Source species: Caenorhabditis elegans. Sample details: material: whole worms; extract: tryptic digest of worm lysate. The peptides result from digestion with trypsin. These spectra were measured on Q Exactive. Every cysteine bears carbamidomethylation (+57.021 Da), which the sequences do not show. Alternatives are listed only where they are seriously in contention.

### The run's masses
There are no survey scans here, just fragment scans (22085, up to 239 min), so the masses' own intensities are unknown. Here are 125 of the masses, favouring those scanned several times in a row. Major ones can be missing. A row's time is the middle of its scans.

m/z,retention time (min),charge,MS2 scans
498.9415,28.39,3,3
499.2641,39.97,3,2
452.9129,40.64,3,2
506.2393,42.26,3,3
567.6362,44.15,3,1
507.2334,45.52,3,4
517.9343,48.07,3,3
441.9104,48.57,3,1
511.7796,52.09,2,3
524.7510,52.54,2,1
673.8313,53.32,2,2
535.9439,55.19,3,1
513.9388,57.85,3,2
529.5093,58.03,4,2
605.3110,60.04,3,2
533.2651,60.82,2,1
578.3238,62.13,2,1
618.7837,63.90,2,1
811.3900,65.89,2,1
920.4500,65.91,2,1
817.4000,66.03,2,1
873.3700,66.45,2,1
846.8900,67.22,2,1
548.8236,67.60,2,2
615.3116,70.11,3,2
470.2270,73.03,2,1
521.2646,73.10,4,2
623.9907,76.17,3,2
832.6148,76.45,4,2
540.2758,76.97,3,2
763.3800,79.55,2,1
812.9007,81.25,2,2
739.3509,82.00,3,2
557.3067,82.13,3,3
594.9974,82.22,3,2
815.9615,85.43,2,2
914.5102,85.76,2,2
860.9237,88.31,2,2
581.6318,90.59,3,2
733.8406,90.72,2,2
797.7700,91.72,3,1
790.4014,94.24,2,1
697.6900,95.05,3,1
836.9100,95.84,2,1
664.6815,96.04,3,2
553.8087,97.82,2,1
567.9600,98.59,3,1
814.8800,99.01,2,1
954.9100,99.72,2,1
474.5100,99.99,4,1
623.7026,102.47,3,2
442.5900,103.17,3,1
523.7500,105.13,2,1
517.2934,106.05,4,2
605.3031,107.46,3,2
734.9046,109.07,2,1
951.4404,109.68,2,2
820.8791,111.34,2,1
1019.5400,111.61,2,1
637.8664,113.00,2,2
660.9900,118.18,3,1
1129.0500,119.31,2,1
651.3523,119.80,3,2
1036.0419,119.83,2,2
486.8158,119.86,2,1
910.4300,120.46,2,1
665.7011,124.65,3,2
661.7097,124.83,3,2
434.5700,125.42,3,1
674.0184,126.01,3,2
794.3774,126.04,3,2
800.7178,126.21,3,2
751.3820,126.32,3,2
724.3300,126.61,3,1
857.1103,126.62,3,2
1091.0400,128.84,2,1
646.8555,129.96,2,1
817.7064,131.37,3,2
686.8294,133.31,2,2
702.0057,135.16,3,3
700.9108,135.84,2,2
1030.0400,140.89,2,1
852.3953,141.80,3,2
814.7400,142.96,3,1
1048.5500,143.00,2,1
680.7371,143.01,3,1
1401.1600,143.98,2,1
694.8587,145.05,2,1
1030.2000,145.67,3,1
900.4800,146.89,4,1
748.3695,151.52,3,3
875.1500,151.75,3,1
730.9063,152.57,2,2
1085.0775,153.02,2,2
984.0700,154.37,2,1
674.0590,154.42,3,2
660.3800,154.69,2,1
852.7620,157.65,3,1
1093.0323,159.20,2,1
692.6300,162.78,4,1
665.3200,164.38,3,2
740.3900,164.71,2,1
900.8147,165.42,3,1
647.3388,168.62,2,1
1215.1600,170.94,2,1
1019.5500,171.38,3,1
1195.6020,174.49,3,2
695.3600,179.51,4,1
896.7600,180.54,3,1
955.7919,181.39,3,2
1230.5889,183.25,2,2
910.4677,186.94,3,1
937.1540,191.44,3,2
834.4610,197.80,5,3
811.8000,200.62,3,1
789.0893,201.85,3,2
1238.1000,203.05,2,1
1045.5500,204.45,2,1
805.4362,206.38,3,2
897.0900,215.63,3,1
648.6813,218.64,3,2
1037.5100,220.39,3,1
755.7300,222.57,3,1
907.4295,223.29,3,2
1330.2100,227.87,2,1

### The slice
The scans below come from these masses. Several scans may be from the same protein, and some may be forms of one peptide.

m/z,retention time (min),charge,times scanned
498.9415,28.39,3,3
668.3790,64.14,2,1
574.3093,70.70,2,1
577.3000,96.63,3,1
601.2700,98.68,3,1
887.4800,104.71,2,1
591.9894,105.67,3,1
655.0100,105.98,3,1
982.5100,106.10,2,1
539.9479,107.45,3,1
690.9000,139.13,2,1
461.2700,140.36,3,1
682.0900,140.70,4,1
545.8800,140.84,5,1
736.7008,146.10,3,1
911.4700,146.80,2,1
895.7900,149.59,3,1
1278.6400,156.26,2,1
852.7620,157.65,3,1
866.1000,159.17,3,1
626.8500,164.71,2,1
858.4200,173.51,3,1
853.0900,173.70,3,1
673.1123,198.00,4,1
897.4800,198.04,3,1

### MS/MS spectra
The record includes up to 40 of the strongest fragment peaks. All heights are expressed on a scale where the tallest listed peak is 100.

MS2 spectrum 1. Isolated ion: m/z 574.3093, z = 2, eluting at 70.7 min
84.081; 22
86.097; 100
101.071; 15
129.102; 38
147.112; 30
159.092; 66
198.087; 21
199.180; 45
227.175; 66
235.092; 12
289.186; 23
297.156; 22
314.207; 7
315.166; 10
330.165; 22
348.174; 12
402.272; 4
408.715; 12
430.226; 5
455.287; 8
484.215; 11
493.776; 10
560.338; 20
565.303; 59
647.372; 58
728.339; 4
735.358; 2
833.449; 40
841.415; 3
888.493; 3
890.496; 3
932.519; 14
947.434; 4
Matched peaks: y1 = 147.11; y3 = 289.19; y4 = 402.27; y6 = 560.34; y7 = 647.37; y8 = 833.45; y9 = 932.52; b3 = 315.17; y1-18 = 129.10; y8-17^2 = 408.72; b2-18 = 198.09; b3-18 = 297.16; b4-17 = 484.22; b7-18 = 728.34; b8-18 = 841.42; a1 = 101.07; precursor-18^2 = 565.30; imm(K-17) = 84.08; imm(L/I) = 86.10; imm(W) = 159.09
ID: QSVWSSAIAAK [99%]
Protein: Dihydropteridine reductase (qdpr-1, Q9XVJ3)

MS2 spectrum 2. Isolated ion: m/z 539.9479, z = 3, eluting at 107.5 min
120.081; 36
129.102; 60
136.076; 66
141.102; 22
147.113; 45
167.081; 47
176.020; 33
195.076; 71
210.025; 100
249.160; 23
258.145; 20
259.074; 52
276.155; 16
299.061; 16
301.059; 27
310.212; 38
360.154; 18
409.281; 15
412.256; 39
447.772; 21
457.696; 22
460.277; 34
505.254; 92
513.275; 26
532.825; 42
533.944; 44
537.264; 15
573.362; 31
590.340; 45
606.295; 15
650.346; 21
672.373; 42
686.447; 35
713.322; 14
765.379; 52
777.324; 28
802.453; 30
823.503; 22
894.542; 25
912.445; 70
Matched peaks: y1 = 147.11; y2 = 276.16; y4 = 460.28; y5 = 573.36; y6 = 686.45; y7 = 823.50; y7^2 = 412.26; y8 = 894.54; y8^2 = 447.77; y10^2 = 532.83; y11^2 = 590.34; y1-18 = 129.10; y2-18 = 258.15; b2-17 = 259.07; b7-18 = 777.32; b8-18^2 = 457.70; b11-18^2 = 606.30; precursor-18^3 = 533.94; imm(Y) = 136.08
ID: QM(+15.99)YDGIAHLIALEK [99%]
Protein: Probable arginine kinase F46H5.3 (F46H5.3, Q10454)

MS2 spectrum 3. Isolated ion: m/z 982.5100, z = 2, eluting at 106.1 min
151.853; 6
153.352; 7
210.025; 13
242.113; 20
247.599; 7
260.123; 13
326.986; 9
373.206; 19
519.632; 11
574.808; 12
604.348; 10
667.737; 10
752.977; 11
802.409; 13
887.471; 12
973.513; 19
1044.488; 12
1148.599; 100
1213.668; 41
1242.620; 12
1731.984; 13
Matched peaks: y10 = 1148.60; y10^2 = 574.81; b3 = 260.12; b4 = 373.21; b3-18 = 242.11; precursor-17^2 = 973.51
ID: TSALVDLDPEGKFINSTR selected as M+1 [60%]
Protein: Probable arginine kinase F46H5.3 (F46H5.3, Q10454), if the peptide is right

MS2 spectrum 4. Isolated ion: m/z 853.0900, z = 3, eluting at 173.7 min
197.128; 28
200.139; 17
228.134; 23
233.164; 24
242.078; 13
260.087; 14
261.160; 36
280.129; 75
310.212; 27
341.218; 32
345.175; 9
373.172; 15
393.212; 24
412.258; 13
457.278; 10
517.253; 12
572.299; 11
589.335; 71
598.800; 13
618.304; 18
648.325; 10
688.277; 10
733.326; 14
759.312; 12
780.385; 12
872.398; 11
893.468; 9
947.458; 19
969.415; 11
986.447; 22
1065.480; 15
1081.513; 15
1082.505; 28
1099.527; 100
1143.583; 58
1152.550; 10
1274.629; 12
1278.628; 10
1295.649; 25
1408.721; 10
Matched peaks: y4 = 517.25; y5 = 618.30; y6 = 733.33; y8 = 947.46; y10 = 1143.58; y10^2 = 572.30; y11 = 1274.63; b3 = 260.09; b4 = 373.17; b3-18 = 242.08; b12-18 = 1152.55; a4 = 345.18
ID: DSGLPDNSAVLTIMPVTLDTPMNR [90%]
Protein: Dihydropteridine reductase (qdpr-1, Q9XVJ3)

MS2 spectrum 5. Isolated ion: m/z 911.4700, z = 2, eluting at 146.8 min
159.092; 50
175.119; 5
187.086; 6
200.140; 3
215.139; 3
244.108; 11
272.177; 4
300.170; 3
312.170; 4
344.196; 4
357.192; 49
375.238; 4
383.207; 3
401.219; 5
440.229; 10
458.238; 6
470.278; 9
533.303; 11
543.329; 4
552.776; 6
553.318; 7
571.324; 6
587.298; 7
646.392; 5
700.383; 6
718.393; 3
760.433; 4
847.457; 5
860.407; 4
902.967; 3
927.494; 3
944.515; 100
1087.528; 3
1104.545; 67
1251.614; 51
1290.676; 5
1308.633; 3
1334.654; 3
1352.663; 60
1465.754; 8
Matched peaks: y1 = 175.12; y3 = 375.24; y5 = 533.30; y6 = 646.39; y7 = 760.43; y8 = 847.46; y9 = 944.52; y10 = 1104.55; y10^2 = 552.78; y11 = 1251.61; y12 = 1352.66; y13 = 1465.75; b3 = 357.19; b4 = 470.28; b5 = 571.32; b6 = 718.39; y9-17 = 927.49; y10-17 = 1087.53; y12-18 = 1334.65; b5-18 = 553.32; b6-18 = 700.38; b7-18 = 860.41; a5 = 543.33; precursor-17^2 = 902.97; internal-LT = 215.14; internal-GW = 244.11; internal-WL-28 = 272.18; internal-WL = 300.17; internal-WLT-18 = 383.21; internal-WLT = 401.22; internal-GWLT = 458.24; imm(W) = 159.09
ID: LGWLTFCPSNLGTTVR [99%]
Protein: Probable arginine kinase F46H5.3 (F46H5.3, Q10454)

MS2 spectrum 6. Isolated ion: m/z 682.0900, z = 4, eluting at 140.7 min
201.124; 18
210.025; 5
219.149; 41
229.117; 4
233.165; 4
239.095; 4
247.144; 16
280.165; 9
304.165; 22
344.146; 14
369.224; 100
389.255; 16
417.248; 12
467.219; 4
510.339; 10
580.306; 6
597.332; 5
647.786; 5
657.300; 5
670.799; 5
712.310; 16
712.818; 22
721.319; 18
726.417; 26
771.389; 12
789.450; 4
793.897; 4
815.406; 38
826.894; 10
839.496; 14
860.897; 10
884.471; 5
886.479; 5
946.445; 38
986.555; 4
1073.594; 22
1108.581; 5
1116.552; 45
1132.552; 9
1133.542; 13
Matched peaks: y4 = 510.34; y6 = 726.42; y7 = 839.50; y8 = 986.56; y9 = 1073.59; b11^2 = 670.80; b12^2 = 721.32; b12-18^2 = 712.31; b12-17^2 = 712.82; b15-18^2 = 860.90
ID: KWMPNADHSSWTPLSFISEHLLK selected as M+1 [85%]
Protein: Dihydropteridine reductase (qdpr-1, Q9XVJ3)

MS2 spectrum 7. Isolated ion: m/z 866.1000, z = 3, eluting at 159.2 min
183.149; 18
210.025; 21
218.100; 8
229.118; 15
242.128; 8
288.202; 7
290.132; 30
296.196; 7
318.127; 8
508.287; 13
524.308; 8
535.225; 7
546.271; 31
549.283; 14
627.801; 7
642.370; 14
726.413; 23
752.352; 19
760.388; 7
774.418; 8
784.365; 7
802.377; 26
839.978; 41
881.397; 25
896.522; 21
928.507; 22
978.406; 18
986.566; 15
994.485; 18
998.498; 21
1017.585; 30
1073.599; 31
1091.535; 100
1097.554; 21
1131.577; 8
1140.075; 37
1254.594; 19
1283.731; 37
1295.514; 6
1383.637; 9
Matched peaks: y6 = 726.41; y8 = 986.57; y9 = 1073.60; y11 = 1283.73; y11^2 = 642.37; y20^2 = 1140.08; y20^3 = 760.39; b2 = 318.13; b11-18 = 1295.51; a2 = 290.13; internal-PNADH = 535.23
ID: WMPNADHSSWTPLSFISEHLLK [90%]
Protein: Dihydropteridine reductase (qdpr-1, Q9XVJ3)

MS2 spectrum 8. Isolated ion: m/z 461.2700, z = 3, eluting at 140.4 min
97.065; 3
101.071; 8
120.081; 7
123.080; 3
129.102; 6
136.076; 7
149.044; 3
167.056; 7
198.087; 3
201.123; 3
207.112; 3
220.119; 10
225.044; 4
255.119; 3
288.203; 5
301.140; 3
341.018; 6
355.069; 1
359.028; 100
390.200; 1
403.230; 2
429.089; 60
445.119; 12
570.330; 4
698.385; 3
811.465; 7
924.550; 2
Matched peaks: y5 = 698.39; y6 = 811.47; y7 = 924.55; b7 = 570.33; y1-18 = 129.10; a2 = 101.07; imm(F) = 120.08
ID: GALGSAILEFFKK selected as M+1 [75%]
Protein: Dihydropteridine reductase (qdpr-1, Q9XVJ3), if the peptide is right

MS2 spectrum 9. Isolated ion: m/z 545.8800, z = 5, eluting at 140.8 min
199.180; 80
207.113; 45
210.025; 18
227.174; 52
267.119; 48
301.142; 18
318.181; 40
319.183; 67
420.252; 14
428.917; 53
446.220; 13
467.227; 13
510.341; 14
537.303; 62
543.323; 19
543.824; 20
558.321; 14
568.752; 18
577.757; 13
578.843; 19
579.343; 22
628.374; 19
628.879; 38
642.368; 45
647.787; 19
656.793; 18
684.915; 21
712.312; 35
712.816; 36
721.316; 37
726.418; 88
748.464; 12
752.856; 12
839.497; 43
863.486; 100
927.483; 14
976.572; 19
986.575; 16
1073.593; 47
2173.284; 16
Matched peaks: y4 = 510.34; y6 = 726.42; y7 = 839.50; y7^2 = 420.25; y8 = 986.58; y9 = 1073.59; y9^2 = 537.30; y11^2 = 642.37; b3 = 446.22; b10^2 = 577.76; b12^2 = 721.32; b10-18^2 = 568.75; b12-18^2 = 712.31; b12-17^2 = 712.82; internal-ISEH = 467.23
ID: KWMPNADHSSWTPLSFISEHLLK selected as M+1 [90%]
Protein: Dihydropteridine reductase (qdpr-1, Q9XVJ3)

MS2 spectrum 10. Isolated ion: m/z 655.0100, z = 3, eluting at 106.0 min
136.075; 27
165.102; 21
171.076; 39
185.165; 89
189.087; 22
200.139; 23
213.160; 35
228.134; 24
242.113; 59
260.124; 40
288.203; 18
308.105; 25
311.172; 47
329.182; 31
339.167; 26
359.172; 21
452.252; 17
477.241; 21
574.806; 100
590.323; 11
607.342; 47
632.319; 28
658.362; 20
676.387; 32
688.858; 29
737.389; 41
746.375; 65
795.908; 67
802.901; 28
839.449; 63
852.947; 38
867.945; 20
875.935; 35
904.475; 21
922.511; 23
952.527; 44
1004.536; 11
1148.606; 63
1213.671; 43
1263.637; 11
Matched peaks: y4 = 477.24; y5 = 590.32; y6 = 737.39; y8 = 922.51; y10 = 1148.61; y10^2 = 574.81; y11 = 1263.64; y11^2 = 632.32; y12^2 = 688.86; y13^2 = 746.38; y14^2 = 795.91; b2 = 189.09; b3 = 260.12; b2-18 = 171.08; b3-18 = 242.11; internal-LV-28 = 185.17; internal-IN-28 = 200.14; internal-LV = 213.16; internal-IN = 228.13
ID: TSALVDLDPEGKFINSTR [99%]
Protein: Probable arginine kinase F46H5.3 (F46H5.3, Q10454)

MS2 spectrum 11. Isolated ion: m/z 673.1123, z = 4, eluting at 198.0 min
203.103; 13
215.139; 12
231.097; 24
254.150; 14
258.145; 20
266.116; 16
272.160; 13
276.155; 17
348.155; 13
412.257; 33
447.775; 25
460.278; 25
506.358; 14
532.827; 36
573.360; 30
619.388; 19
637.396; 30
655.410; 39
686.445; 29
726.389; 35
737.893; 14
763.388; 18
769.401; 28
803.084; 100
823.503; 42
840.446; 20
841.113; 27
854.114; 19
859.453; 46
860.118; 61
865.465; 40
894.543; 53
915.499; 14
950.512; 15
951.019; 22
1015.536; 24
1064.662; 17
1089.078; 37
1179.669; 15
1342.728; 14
Compared with scan 2, this peptide measures about 1071.60 Da heavier. Shared peaks include scan 2's y4, y5, y6, y7, y7^2, y8, y8^2 and y10^2.
Matched peaks: y2 = 276.16; y4 = 460.28; y5 = 573.36; y6 = 686.45; y7 = 823.50; y7^2 = 412.26; y8 = 894.54; y8^2 = 447.78; y10 = 1064.66; y10^2 = 532.83; y11 = 1179.67; y12 = 1342.73; y15^2 = 865.47; y17^2 = 950.51; y22^3 = 840.45; y23^3 = 859.45; y2-18 = 258.15; internal-TE-28 = 203.10; internal-LT = 215.14; internal-TE = 231.10; internal-GLT-18 = 254.15; internal-GLT = 272.16; internal-FEA = 348.16; y17^2 13C = 951.02
ID: LGLTEFEAVKQMYDGIAHLIALEK [98%]
Protein: Probable arginine kinase F46H5.3 (F46H5.3, Q10454)

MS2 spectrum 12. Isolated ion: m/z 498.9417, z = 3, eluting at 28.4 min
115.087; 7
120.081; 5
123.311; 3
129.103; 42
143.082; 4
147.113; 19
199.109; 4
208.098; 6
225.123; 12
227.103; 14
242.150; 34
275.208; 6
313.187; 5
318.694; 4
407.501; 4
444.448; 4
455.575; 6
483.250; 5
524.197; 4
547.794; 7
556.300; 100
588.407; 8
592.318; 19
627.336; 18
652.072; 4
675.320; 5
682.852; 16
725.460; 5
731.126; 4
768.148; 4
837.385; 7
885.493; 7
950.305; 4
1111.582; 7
Matched peaks: y1 = 147.11; y2 = 275.21; y5 = 588.41; y6 = 725.46; y7 = 885.49; y9 = 1111.58; y9^2 = 556.30; y11^2 = 627.34; b2 = 242.15; b3 = 313.19; y1-18 = 129.10; y12-17^2 = 682.85; b2-17 = 225.12; internal-AA-28 = 115.09; internal-AA = 143.08; internal-PE-28 = 199.11; internal-PE = 227.10
ID: LQAAPECHSLLKK [99%]
Protein: Probable arginine kinase F46H5.3 (F46H5.3, Q10454)

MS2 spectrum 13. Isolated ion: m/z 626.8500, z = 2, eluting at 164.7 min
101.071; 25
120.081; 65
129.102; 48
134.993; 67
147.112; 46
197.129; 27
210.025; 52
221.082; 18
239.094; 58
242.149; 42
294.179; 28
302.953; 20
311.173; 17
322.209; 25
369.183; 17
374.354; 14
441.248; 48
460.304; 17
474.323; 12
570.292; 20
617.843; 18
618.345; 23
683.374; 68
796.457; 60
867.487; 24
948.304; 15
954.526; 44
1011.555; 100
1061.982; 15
Matched peaks: y1 = 147.11; y2 = 294.18; y3 = 441.25; y4 = 570.29; y5 = 683.37; y6 = 796.46; y7 = 867.49; y8 = 954.53; y9 = 1011.56; b3 = 242.15; y1-18 = 129.10; a2 = 101.07; precursor-18^2 = 617.84; imm(F) = 120.08; precursor-18^2 13C = 618.35
ID: GALGSAILEFFK [99%]
Protein: Dihydropteridine reductase (qdpr-1, Q9XVJ3)

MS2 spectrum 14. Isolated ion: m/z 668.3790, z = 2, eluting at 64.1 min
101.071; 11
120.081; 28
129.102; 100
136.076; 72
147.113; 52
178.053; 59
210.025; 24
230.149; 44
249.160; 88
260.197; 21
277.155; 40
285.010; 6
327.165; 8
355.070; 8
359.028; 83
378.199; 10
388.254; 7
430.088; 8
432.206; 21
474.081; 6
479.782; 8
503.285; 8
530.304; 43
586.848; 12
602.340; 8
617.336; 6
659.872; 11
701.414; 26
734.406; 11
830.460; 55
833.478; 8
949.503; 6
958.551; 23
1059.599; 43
Matched peaks: y1 = 147.11; y2 = 260.20; y3 = 388.25; y4 = 503.29; y5 = 602.34; y6 = 701.41; y7 = 830.46; y8 = 958.55; y8^2 = 479.78; y9 = 1059.60; y9^2 = 530.30; y10^2 = 586.85; b2 = 277.16; b3 = 378.20; b6 = 734.41; b7 = 833.48; y1-18 = 129.10; b5-18 = 617.34; a2 = 249.16; precursor-17^2 = 659.87; internal-TK = 230.15; imm(Q) = 101.07; imm(Y) = 136.08
ID: YLTKEVVDQLK [99%]
Protein: Probable arginine kinase F46H5.3 (F46H5.3, Q10454)

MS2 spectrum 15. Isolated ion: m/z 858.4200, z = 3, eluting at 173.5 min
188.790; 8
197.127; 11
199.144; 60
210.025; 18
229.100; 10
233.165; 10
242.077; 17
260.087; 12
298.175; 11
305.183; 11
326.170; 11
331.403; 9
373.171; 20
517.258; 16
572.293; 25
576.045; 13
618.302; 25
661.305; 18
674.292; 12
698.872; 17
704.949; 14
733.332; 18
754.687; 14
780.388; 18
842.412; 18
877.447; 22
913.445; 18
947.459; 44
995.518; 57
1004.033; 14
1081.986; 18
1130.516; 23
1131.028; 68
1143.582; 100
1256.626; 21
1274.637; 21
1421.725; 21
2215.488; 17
Relative to scan 4, this peptide measures about 15.99 Da heavier. Shared peaks include scan 4's b3, b4, y4, y5, y6, y8, y10 and y10^2.
Matched peaks: y4 = 517.26; y5 = 618.30; y6 = 733.33; y8 = 947.46; y10 = 1143.58; y10^2 = 572.29; b3 = 260.09; b4 = 373.17; b3-18 = 242.08; internal-PVT = 298.18; internal-LPD = 326.17
ID: DSGLPDNSAVLTIM(+15.99)PVTLDTPMNR [85%]
Protein: Dihydropteridine reductase (qdpr-1, Q9XVJ3)

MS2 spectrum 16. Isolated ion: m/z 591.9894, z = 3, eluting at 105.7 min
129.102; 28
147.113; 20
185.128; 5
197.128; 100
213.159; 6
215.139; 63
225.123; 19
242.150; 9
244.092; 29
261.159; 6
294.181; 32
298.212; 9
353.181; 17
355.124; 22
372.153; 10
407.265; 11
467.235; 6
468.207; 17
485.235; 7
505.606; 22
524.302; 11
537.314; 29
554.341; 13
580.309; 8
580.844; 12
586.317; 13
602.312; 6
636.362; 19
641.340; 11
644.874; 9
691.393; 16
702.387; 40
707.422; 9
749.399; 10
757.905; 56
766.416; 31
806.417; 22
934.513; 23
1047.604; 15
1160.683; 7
Matched peaks: y1 = 147.11; y2 = 294.18; y3 = 407.27; y5 = 691.39; y6 = 806.42; y7 = 934.51; y8 = 1047.60; y8^2 = 524.30; y9 = 1160.68; y9^2 = 580.84; y10^2 = 644.87; y11^2 = 702.39; y12^2 = 766.42; y1-18 = 129.10; y10-17^2 = 636.36; y12-17^2 = 757.91; b2-18 = 225.12; b3-18 = 353.18; b4-18 = 468.21; a2 = 215.14; precursor-17^3 = 586.32; internal-IQ = 242.15; internal-QD = 244.09; internal-FL = 261.16; internal-QDQ = 372.15; internal-IQDQ = 485.24
ID: EIQDQLIKDHFLFK [99%]
Protein: Probable arginine kinase F46H5.3 (F46H5.3, Q10454)

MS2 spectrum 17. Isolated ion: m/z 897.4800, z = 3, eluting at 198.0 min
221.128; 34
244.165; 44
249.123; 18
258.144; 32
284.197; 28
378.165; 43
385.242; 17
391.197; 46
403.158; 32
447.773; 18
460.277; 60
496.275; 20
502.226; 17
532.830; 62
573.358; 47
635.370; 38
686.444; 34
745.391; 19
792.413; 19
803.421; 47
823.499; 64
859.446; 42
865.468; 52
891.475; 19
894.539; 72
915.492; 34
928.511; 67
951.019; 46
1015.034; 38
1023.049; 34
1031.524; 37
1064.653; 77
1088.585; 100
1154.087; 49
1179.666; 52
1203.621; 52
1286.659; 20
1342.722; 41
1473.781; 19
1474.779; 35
Matched peaks: y4 = 460.28; y5 = 573.36; y6 = 686.44; y7 = 823.50; y8 = 894.54; y8^2 = 447.77; y10 = 1064.65; y10^2 = 532.83; y11 = 1179.67; y12 = 1342.72; y13 = 1473.78; y15^2 = 865.47; y18^2 = 1015.03; y21^2 = 1203.62; y23^3 = 859.45; b3 = 284.20; b4 = 385.24; b10 = 1088.59; y2-18 = 258.14; y14-18^2 = 792.41; b5-18 = 496.28; precursor-17^3 = 891.48; internal-TEF = 378.17; y13 13C = 1474.78
ID: LGLTEFEAVKQMYDGIAHLIALEK selected as M+1 [99%]
Protein: Probable arginine kinase F46H5.3 (F46H5.3, Q10454)

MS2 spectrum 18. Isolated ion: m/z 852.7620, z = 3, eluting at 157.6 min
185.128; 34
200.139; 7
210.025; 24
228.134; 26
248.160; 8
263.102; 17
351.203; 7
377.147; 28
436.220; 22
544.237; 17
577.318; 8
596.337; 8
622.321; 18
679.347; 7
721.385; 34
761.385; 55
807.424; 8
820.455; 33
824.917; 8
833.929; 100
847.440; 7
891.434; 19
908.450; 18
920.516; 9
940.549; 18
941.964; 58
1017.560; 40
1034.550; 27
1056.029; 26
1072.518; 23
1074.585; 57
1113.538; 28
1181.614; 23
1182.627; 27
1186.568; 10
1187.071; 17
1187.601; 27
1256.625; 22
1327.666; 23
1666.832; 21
Matched peaks: y2 = 248.16; y4 = 436.22; y7 = 761.39; y8 = 908.45; y11 = 1256.63; y12 = 1327.67; y15 = 1666.83; y15^2 = 833.93; y16^2 = 891.43; y17^2 = 941.96; y21^2 = 1186.57; b2 = 185.13; b15^2 = 824.92; y10-18 = 1181.61; b5-17 = 544.24; internal-NI-28 = 200.14; internal-NI = 228.13; internal-FD = 263.10; internal-FDN = 377.15; internal-PELAGK = 596.34; y10-18 13C = 1182.63; y21^2 13C = 1187.07
ID: AIFDNITDPELAGKYFPLDGMTK [90%]
Protein: Probable arginine kinase F46H5.3 (F46H5.3, Q10454)

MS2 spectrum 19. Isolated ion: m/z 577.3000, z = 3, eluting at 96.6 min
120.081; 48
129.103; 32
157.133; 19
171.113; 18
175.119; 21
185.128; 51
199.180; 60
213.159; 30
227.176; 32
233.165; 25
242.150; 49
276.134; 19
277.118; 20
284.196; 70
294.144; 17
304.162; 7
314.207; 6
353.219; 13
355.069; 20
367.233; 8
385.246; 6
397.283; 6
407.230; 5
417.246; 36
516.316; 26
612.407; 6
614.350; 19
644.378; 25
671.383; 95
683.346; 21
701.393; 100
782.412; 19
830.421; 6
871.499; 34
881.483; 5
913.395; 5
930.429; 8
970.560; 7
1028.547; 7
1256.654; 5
Matched peaks: y1 = 175.12; y2 = 304.16; y3 = 417.25; y4 = 516.32; y5 = 644.38; y6 = 701.39; y10 = 1028.55; b2 = 227.18; b3 = 314.21; b9 = 930.43; a2 = 199.18
ID: IISMQEGGNVGQVLER [99%]
Protein: Probable arginine kinase F46H5.3 (F46H5.3, Q10454)
Apparently also in the isolation window: KVIISAPSADAPMFVVGVNHEK (4+, m/z 578.06): b6 = 612.41; y6 = 683.35; y7 = 782.41; y8 = 881.48; y11 = 1256.65

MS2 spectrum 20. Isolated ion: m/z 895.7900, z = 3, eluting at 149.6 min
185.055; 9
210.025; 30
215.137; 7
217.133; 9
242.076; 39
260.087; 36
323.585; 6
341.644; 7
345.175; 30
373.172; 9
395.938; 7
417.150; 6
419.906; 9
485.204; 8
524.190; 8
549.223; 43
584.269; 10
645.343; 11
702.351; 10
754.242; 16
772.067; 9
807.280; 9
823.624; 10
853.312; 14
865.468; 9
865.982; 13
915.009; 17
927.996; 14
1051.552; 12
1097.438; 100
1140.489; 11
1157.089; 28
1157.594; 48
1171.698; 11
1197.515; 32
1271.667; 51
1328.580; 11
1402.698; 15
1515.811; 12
Compared with scan 4, the neutral mass is about 128.10 Da heavier. The peaks in common include scan 4's b3 and b4. Shifted by that mass: that scan's y4 to 645.34 (y5 here), y10 to 1271.67 (y11 here), y11 to 1402.70 (y12 here).
Matched peaks: y5 = 645.34; y11 = 1271.67; y12 = 1402.70; y13 = 1515.81; y15^2 = 865.47; y16^2 = 915.01; y21^2 = 1157.09; b3 = 260.09; b4 = 373.17; y10-17 = 1157.59; b2-18 = 185.06; b3-18 = 242.08; a4 = 345.18; internal-PDNSAV = 584.27
ID: DSGLPDNSAVLTIMPVTLDTPMNRK [90%]
Protein: Dihydropteridine reductase (qdpr-1, Q9XVJ3)

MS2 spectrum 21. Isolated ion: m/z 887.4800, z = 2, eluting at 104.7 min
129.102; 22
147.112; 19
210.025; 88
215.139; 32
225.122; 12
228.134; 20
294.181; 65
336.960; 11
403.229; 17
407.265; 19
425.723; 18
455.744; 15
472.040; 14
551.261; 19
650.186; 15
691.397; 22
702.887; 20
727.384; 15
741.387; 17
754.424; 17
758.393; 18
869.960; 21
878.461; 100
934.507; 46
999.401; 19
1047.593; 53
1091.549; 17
Same neutral mass as scan 16, at another charge. Shared peaks include that scan's y1, y2, y3, y5, y7 and y8.
Matched peaks: y1 = 147.11; y2 = 294.18; y3 = 407.27; y5 = 691.40; y7 = 934.51; y8 = 1047.59; y1-18 = 129.10; b2-18 = 225.12; a2 = 215.14; precursor-18^2 = 878.46
ID: EIQDQLIKDHFLFK [90%]
Protein: Probable arginine kinase F46H5.3 (F46H5.3, Q10454)

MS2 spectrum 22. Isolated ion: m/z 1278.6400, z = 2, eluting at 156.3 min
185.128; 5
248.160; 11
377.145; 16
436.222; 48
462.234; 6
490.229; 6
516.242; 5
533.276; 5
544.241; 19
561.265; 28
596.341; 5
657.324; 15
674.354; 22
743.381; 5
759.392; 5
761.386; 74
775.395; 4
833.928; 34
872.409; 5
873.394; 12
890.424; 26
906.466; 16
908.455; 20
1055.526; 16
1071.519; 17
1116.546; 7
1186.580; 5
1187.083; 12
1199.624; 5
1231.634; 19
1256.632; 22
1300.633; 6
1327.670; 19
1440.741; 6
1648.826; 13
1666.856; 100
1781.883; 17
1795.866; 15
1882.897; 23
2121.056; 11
The same neutral mass as scan 18, in a different charge state. Recurring here: scan 18's y4, y7, y8, y11, y12, y15, y15^2 and y21^2.
Matched peaks: y2 = 248.16; y4 = 436.22; y7 = 761.39; y8 = 908.46; y9 = 1071.52; y10 = 1199.62; y11 = 1256.63; y12 = 1327.67; y13 = 1440.74; y15 = 1666.86; y15^2 = 833.93; y16 = 1781.88; y19^2 = 1055.53; y21^2 = 1186.58; b2 = 185.13; b5 = 561.27; b6 = 674.35; b7 = 775.40; b8 = 890.42; b12 = 1300.63; b14^2 = 743.38; b15 = 1648.83; b19 = 2121.06; b5-17 = 544.24; b6-17 = 657.32; b8-18 = 872.41; b8-17 = 873.39; a5 = 533.28; internal-FDN = 377.15; internal-IFDN = 490.23; internal-PELAGK = 596.34; y21^2 13C = 1187.08
ID: AIFDNITDPELAGKYFPLDGMTK [99%]
Protein: Probable arginine kinase F46H5.3 (F46H5.3, Q10454)

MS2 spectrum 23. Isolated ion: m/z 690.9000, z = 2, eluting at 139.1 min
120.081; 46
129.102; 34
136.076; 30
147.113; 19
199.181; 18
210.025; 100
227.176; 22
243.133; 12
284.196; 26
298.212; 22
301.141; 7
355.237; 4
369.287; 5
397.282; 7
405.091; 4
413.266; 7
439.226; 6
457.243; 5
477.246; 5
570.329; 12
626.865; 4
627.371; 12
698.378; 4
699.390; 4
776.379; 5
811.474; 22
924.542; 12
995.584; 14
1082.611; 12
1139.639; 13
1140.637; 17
Relative to scan 13, the neutral mass is about 128.10 Da heavier. Recurring here: scan 13's y1. Moved by the same mass: scan 13's y4 to 698.38 (y5 here), y5 to 811.47 (y6 here), y6 to 924.54 (y7 here), y7 to 995.58 (y8 here), y8 to 1082.61 (y9 here).
Matched peaks: y1 = 147.11; y5 = 698.38; y6 = 811.47; y7 = 924.54; y8 = 995.58; y9 = 1082.61; y10 = 1139.64; y11^2 = 626.87; b6 = 457.24; b7 = 570.33; y1-18 = 129.10; b6-18 = 439.23; internal-AIL = 298.21; imm(F) = 120.08; y10 13C = 1140.64
ID: GALGSAILEFFKK [99%]
Protein: Dihydropteridine reductase (qdpr-1, Q9XVJ3)

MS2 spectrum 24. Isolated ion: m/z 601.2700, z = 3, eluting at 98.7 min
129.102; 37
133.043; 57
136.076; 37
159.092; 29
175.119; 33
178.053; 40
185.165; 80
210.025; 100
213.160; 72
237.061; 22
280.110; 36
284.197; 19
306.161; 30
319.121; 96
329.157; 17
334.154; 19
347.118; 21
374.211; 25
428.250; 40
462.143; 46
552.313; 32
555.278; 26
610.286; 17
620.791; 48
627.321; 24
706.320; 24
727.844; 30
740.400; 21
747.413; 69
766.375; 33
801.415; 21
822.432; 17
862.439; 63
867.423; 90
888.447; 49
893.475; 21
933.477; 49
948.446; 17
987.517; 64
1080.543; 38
Matched peaks: none made
ID: unknown

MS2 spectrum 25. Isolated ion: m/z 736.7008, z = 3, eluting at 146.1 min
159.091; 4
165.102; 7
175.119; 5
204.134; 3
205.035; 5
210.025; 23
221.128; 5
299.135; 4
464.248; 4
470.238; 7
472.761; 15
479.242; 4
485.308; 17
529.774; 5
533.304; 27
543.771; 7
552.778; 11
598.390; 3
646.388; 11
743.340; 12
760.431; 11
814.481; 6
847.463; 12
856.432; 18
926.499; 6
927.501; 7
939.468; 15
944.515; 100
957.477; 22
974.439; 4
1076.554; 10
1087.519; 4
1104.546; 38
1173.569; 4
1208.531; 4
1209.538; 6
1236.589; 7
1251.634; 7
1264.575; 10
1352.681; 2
Relative to scan 5, the neutral mass is about 386.16 Da heavier. Recurring here: scan 5's y1, y5, y6, y7, y8 and y9. Moved by the same mass: that scan's b3 to 743.34 (b6 here), b4 to 856.43 (b7 here), b5 to 957.48 (b8 here), b6 to 1104.55 (b9 here).
Matched peaks: y1 = 175.12; y5 = 533.30; y6 = 646.39; y7 = 760.43; y8 = 847.46; y9 = 944.52; y9^2 = 472.76; b6 = 743.34; b7 = 856.43; b8 = 957.48; b8^2 = 479.24; b9 = 1104.55; b9^2 = 552.78; b10 = 1264.58; y9-18 = 926.50; y9-17^2 = 464.25; b8-18 = 939.47; b8-18^2 = 470.24; b9-17 = 1087.52; b9-18^2 = 543.77; a9 = 1076.55; a10 = 1236.59; internal-PSN = 299.14; imm(W) = 159.09; y9-18 13C = 927.50
ID: DDRLGWLTFCPSNLGTTVR [99%]
Protein: Probable arginine kinase F46H5.3 (F46H5.3, Q10454)

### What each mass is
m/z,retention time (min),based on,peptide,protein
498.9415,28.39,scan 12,LQAAPECHSLLKK,F46H5.3
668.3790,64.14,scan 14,YLTKEVVDQLK,F46H5.3
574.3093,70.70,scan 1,QSVWSSAIAAK,qdpr-1
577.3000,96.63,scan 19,IISMQEGGNVGQVLER,F46H5.3
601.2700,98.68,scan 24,unlabelled,-
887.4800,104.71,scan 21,EIQDQLIKDHFLFK,F46H5.3
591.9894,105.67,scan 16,EIQDQLIKDHFLFK,F46H5.3
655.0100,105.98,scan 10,TSALVDLDPEGKFINSTR,F46H5.3
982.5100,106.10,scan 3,TSALVDLDPEGKFINSTR selected as M+1 (uncertain),"F46H5.3, if the peptide is right"
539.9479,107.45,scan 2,QM(+15.99)YDGIAHLIALEK,F46H5.3
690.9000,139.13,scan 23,GALGSAILEFFKK,qdpr-1
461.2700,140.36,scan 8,GALGSAILEFFKK selected as M+1 (uncertain),"qdpr-1, if the peptide is right"
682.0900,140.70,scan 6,KWMPNADHSSWTPLSFISEHLLK selected as M+1,qdpr-1
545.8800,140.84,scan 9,KWMPNADHSSWTPLSFISEHLLK selected as M+1,qdpr-1
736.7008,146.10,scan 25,DDRLGWLTFCPSNLGTTVR,F46H5.3
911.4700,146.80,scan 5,LGWLTFCPSNLGTTVR,F46H5.3
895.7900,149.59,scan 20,DSGLPDNSAVLTIMPVTLDTPMNRK,qdpr-1
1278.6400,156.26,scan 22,AIFDNITDPELAGKYFPLDGMTK,F46H5.3
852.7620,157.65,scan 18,AIFDNITDPELAGKYFPLDGMTK,F46H5.3
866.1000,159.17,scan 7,WMPNADHSSWTPLSFISEHLLK,qdpr-1
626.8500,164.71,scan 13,GALGSAILEFFK,qdpr-1
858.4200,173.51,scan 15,DSGLPDNSAVLTIM(+15.99)PVTLDTPMNR,qdpr-1
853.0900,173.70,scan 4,DSGLPDNSAVLTIMPVTLDTPMNR,qdpr-1
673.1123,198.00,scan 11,LGLTEFEAVKQMYDGIAHLIALEK,F46H5.3
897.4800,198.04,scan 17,LGLTEFEAVKQMYDGIAHLIALEK selected as M+1,F46H5.3

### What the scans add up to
- Scans 1, 4, 6, 7, 9, 13, 15, 20 and 23: 7 peptides of Dihydropteridine reductase (qdpr-1, Q9XVJ3). These scans cover residues 13-25, 103-113 and 161-207 of its 236 residues. Scan 8 may belong here too.
- Scans 2, 5, 10, 11, 12, 14, 16, 17, 18, 19, 21, 22 and 25: 10 peptides of Probable arginine kinase F46H5.3 (F46H5.3, Q10454). These scans cover residues 55-78, 147-164, 194-230, 271-286, 303-321 and 371-394 of its 396 residues. Scan 3 may belong here too.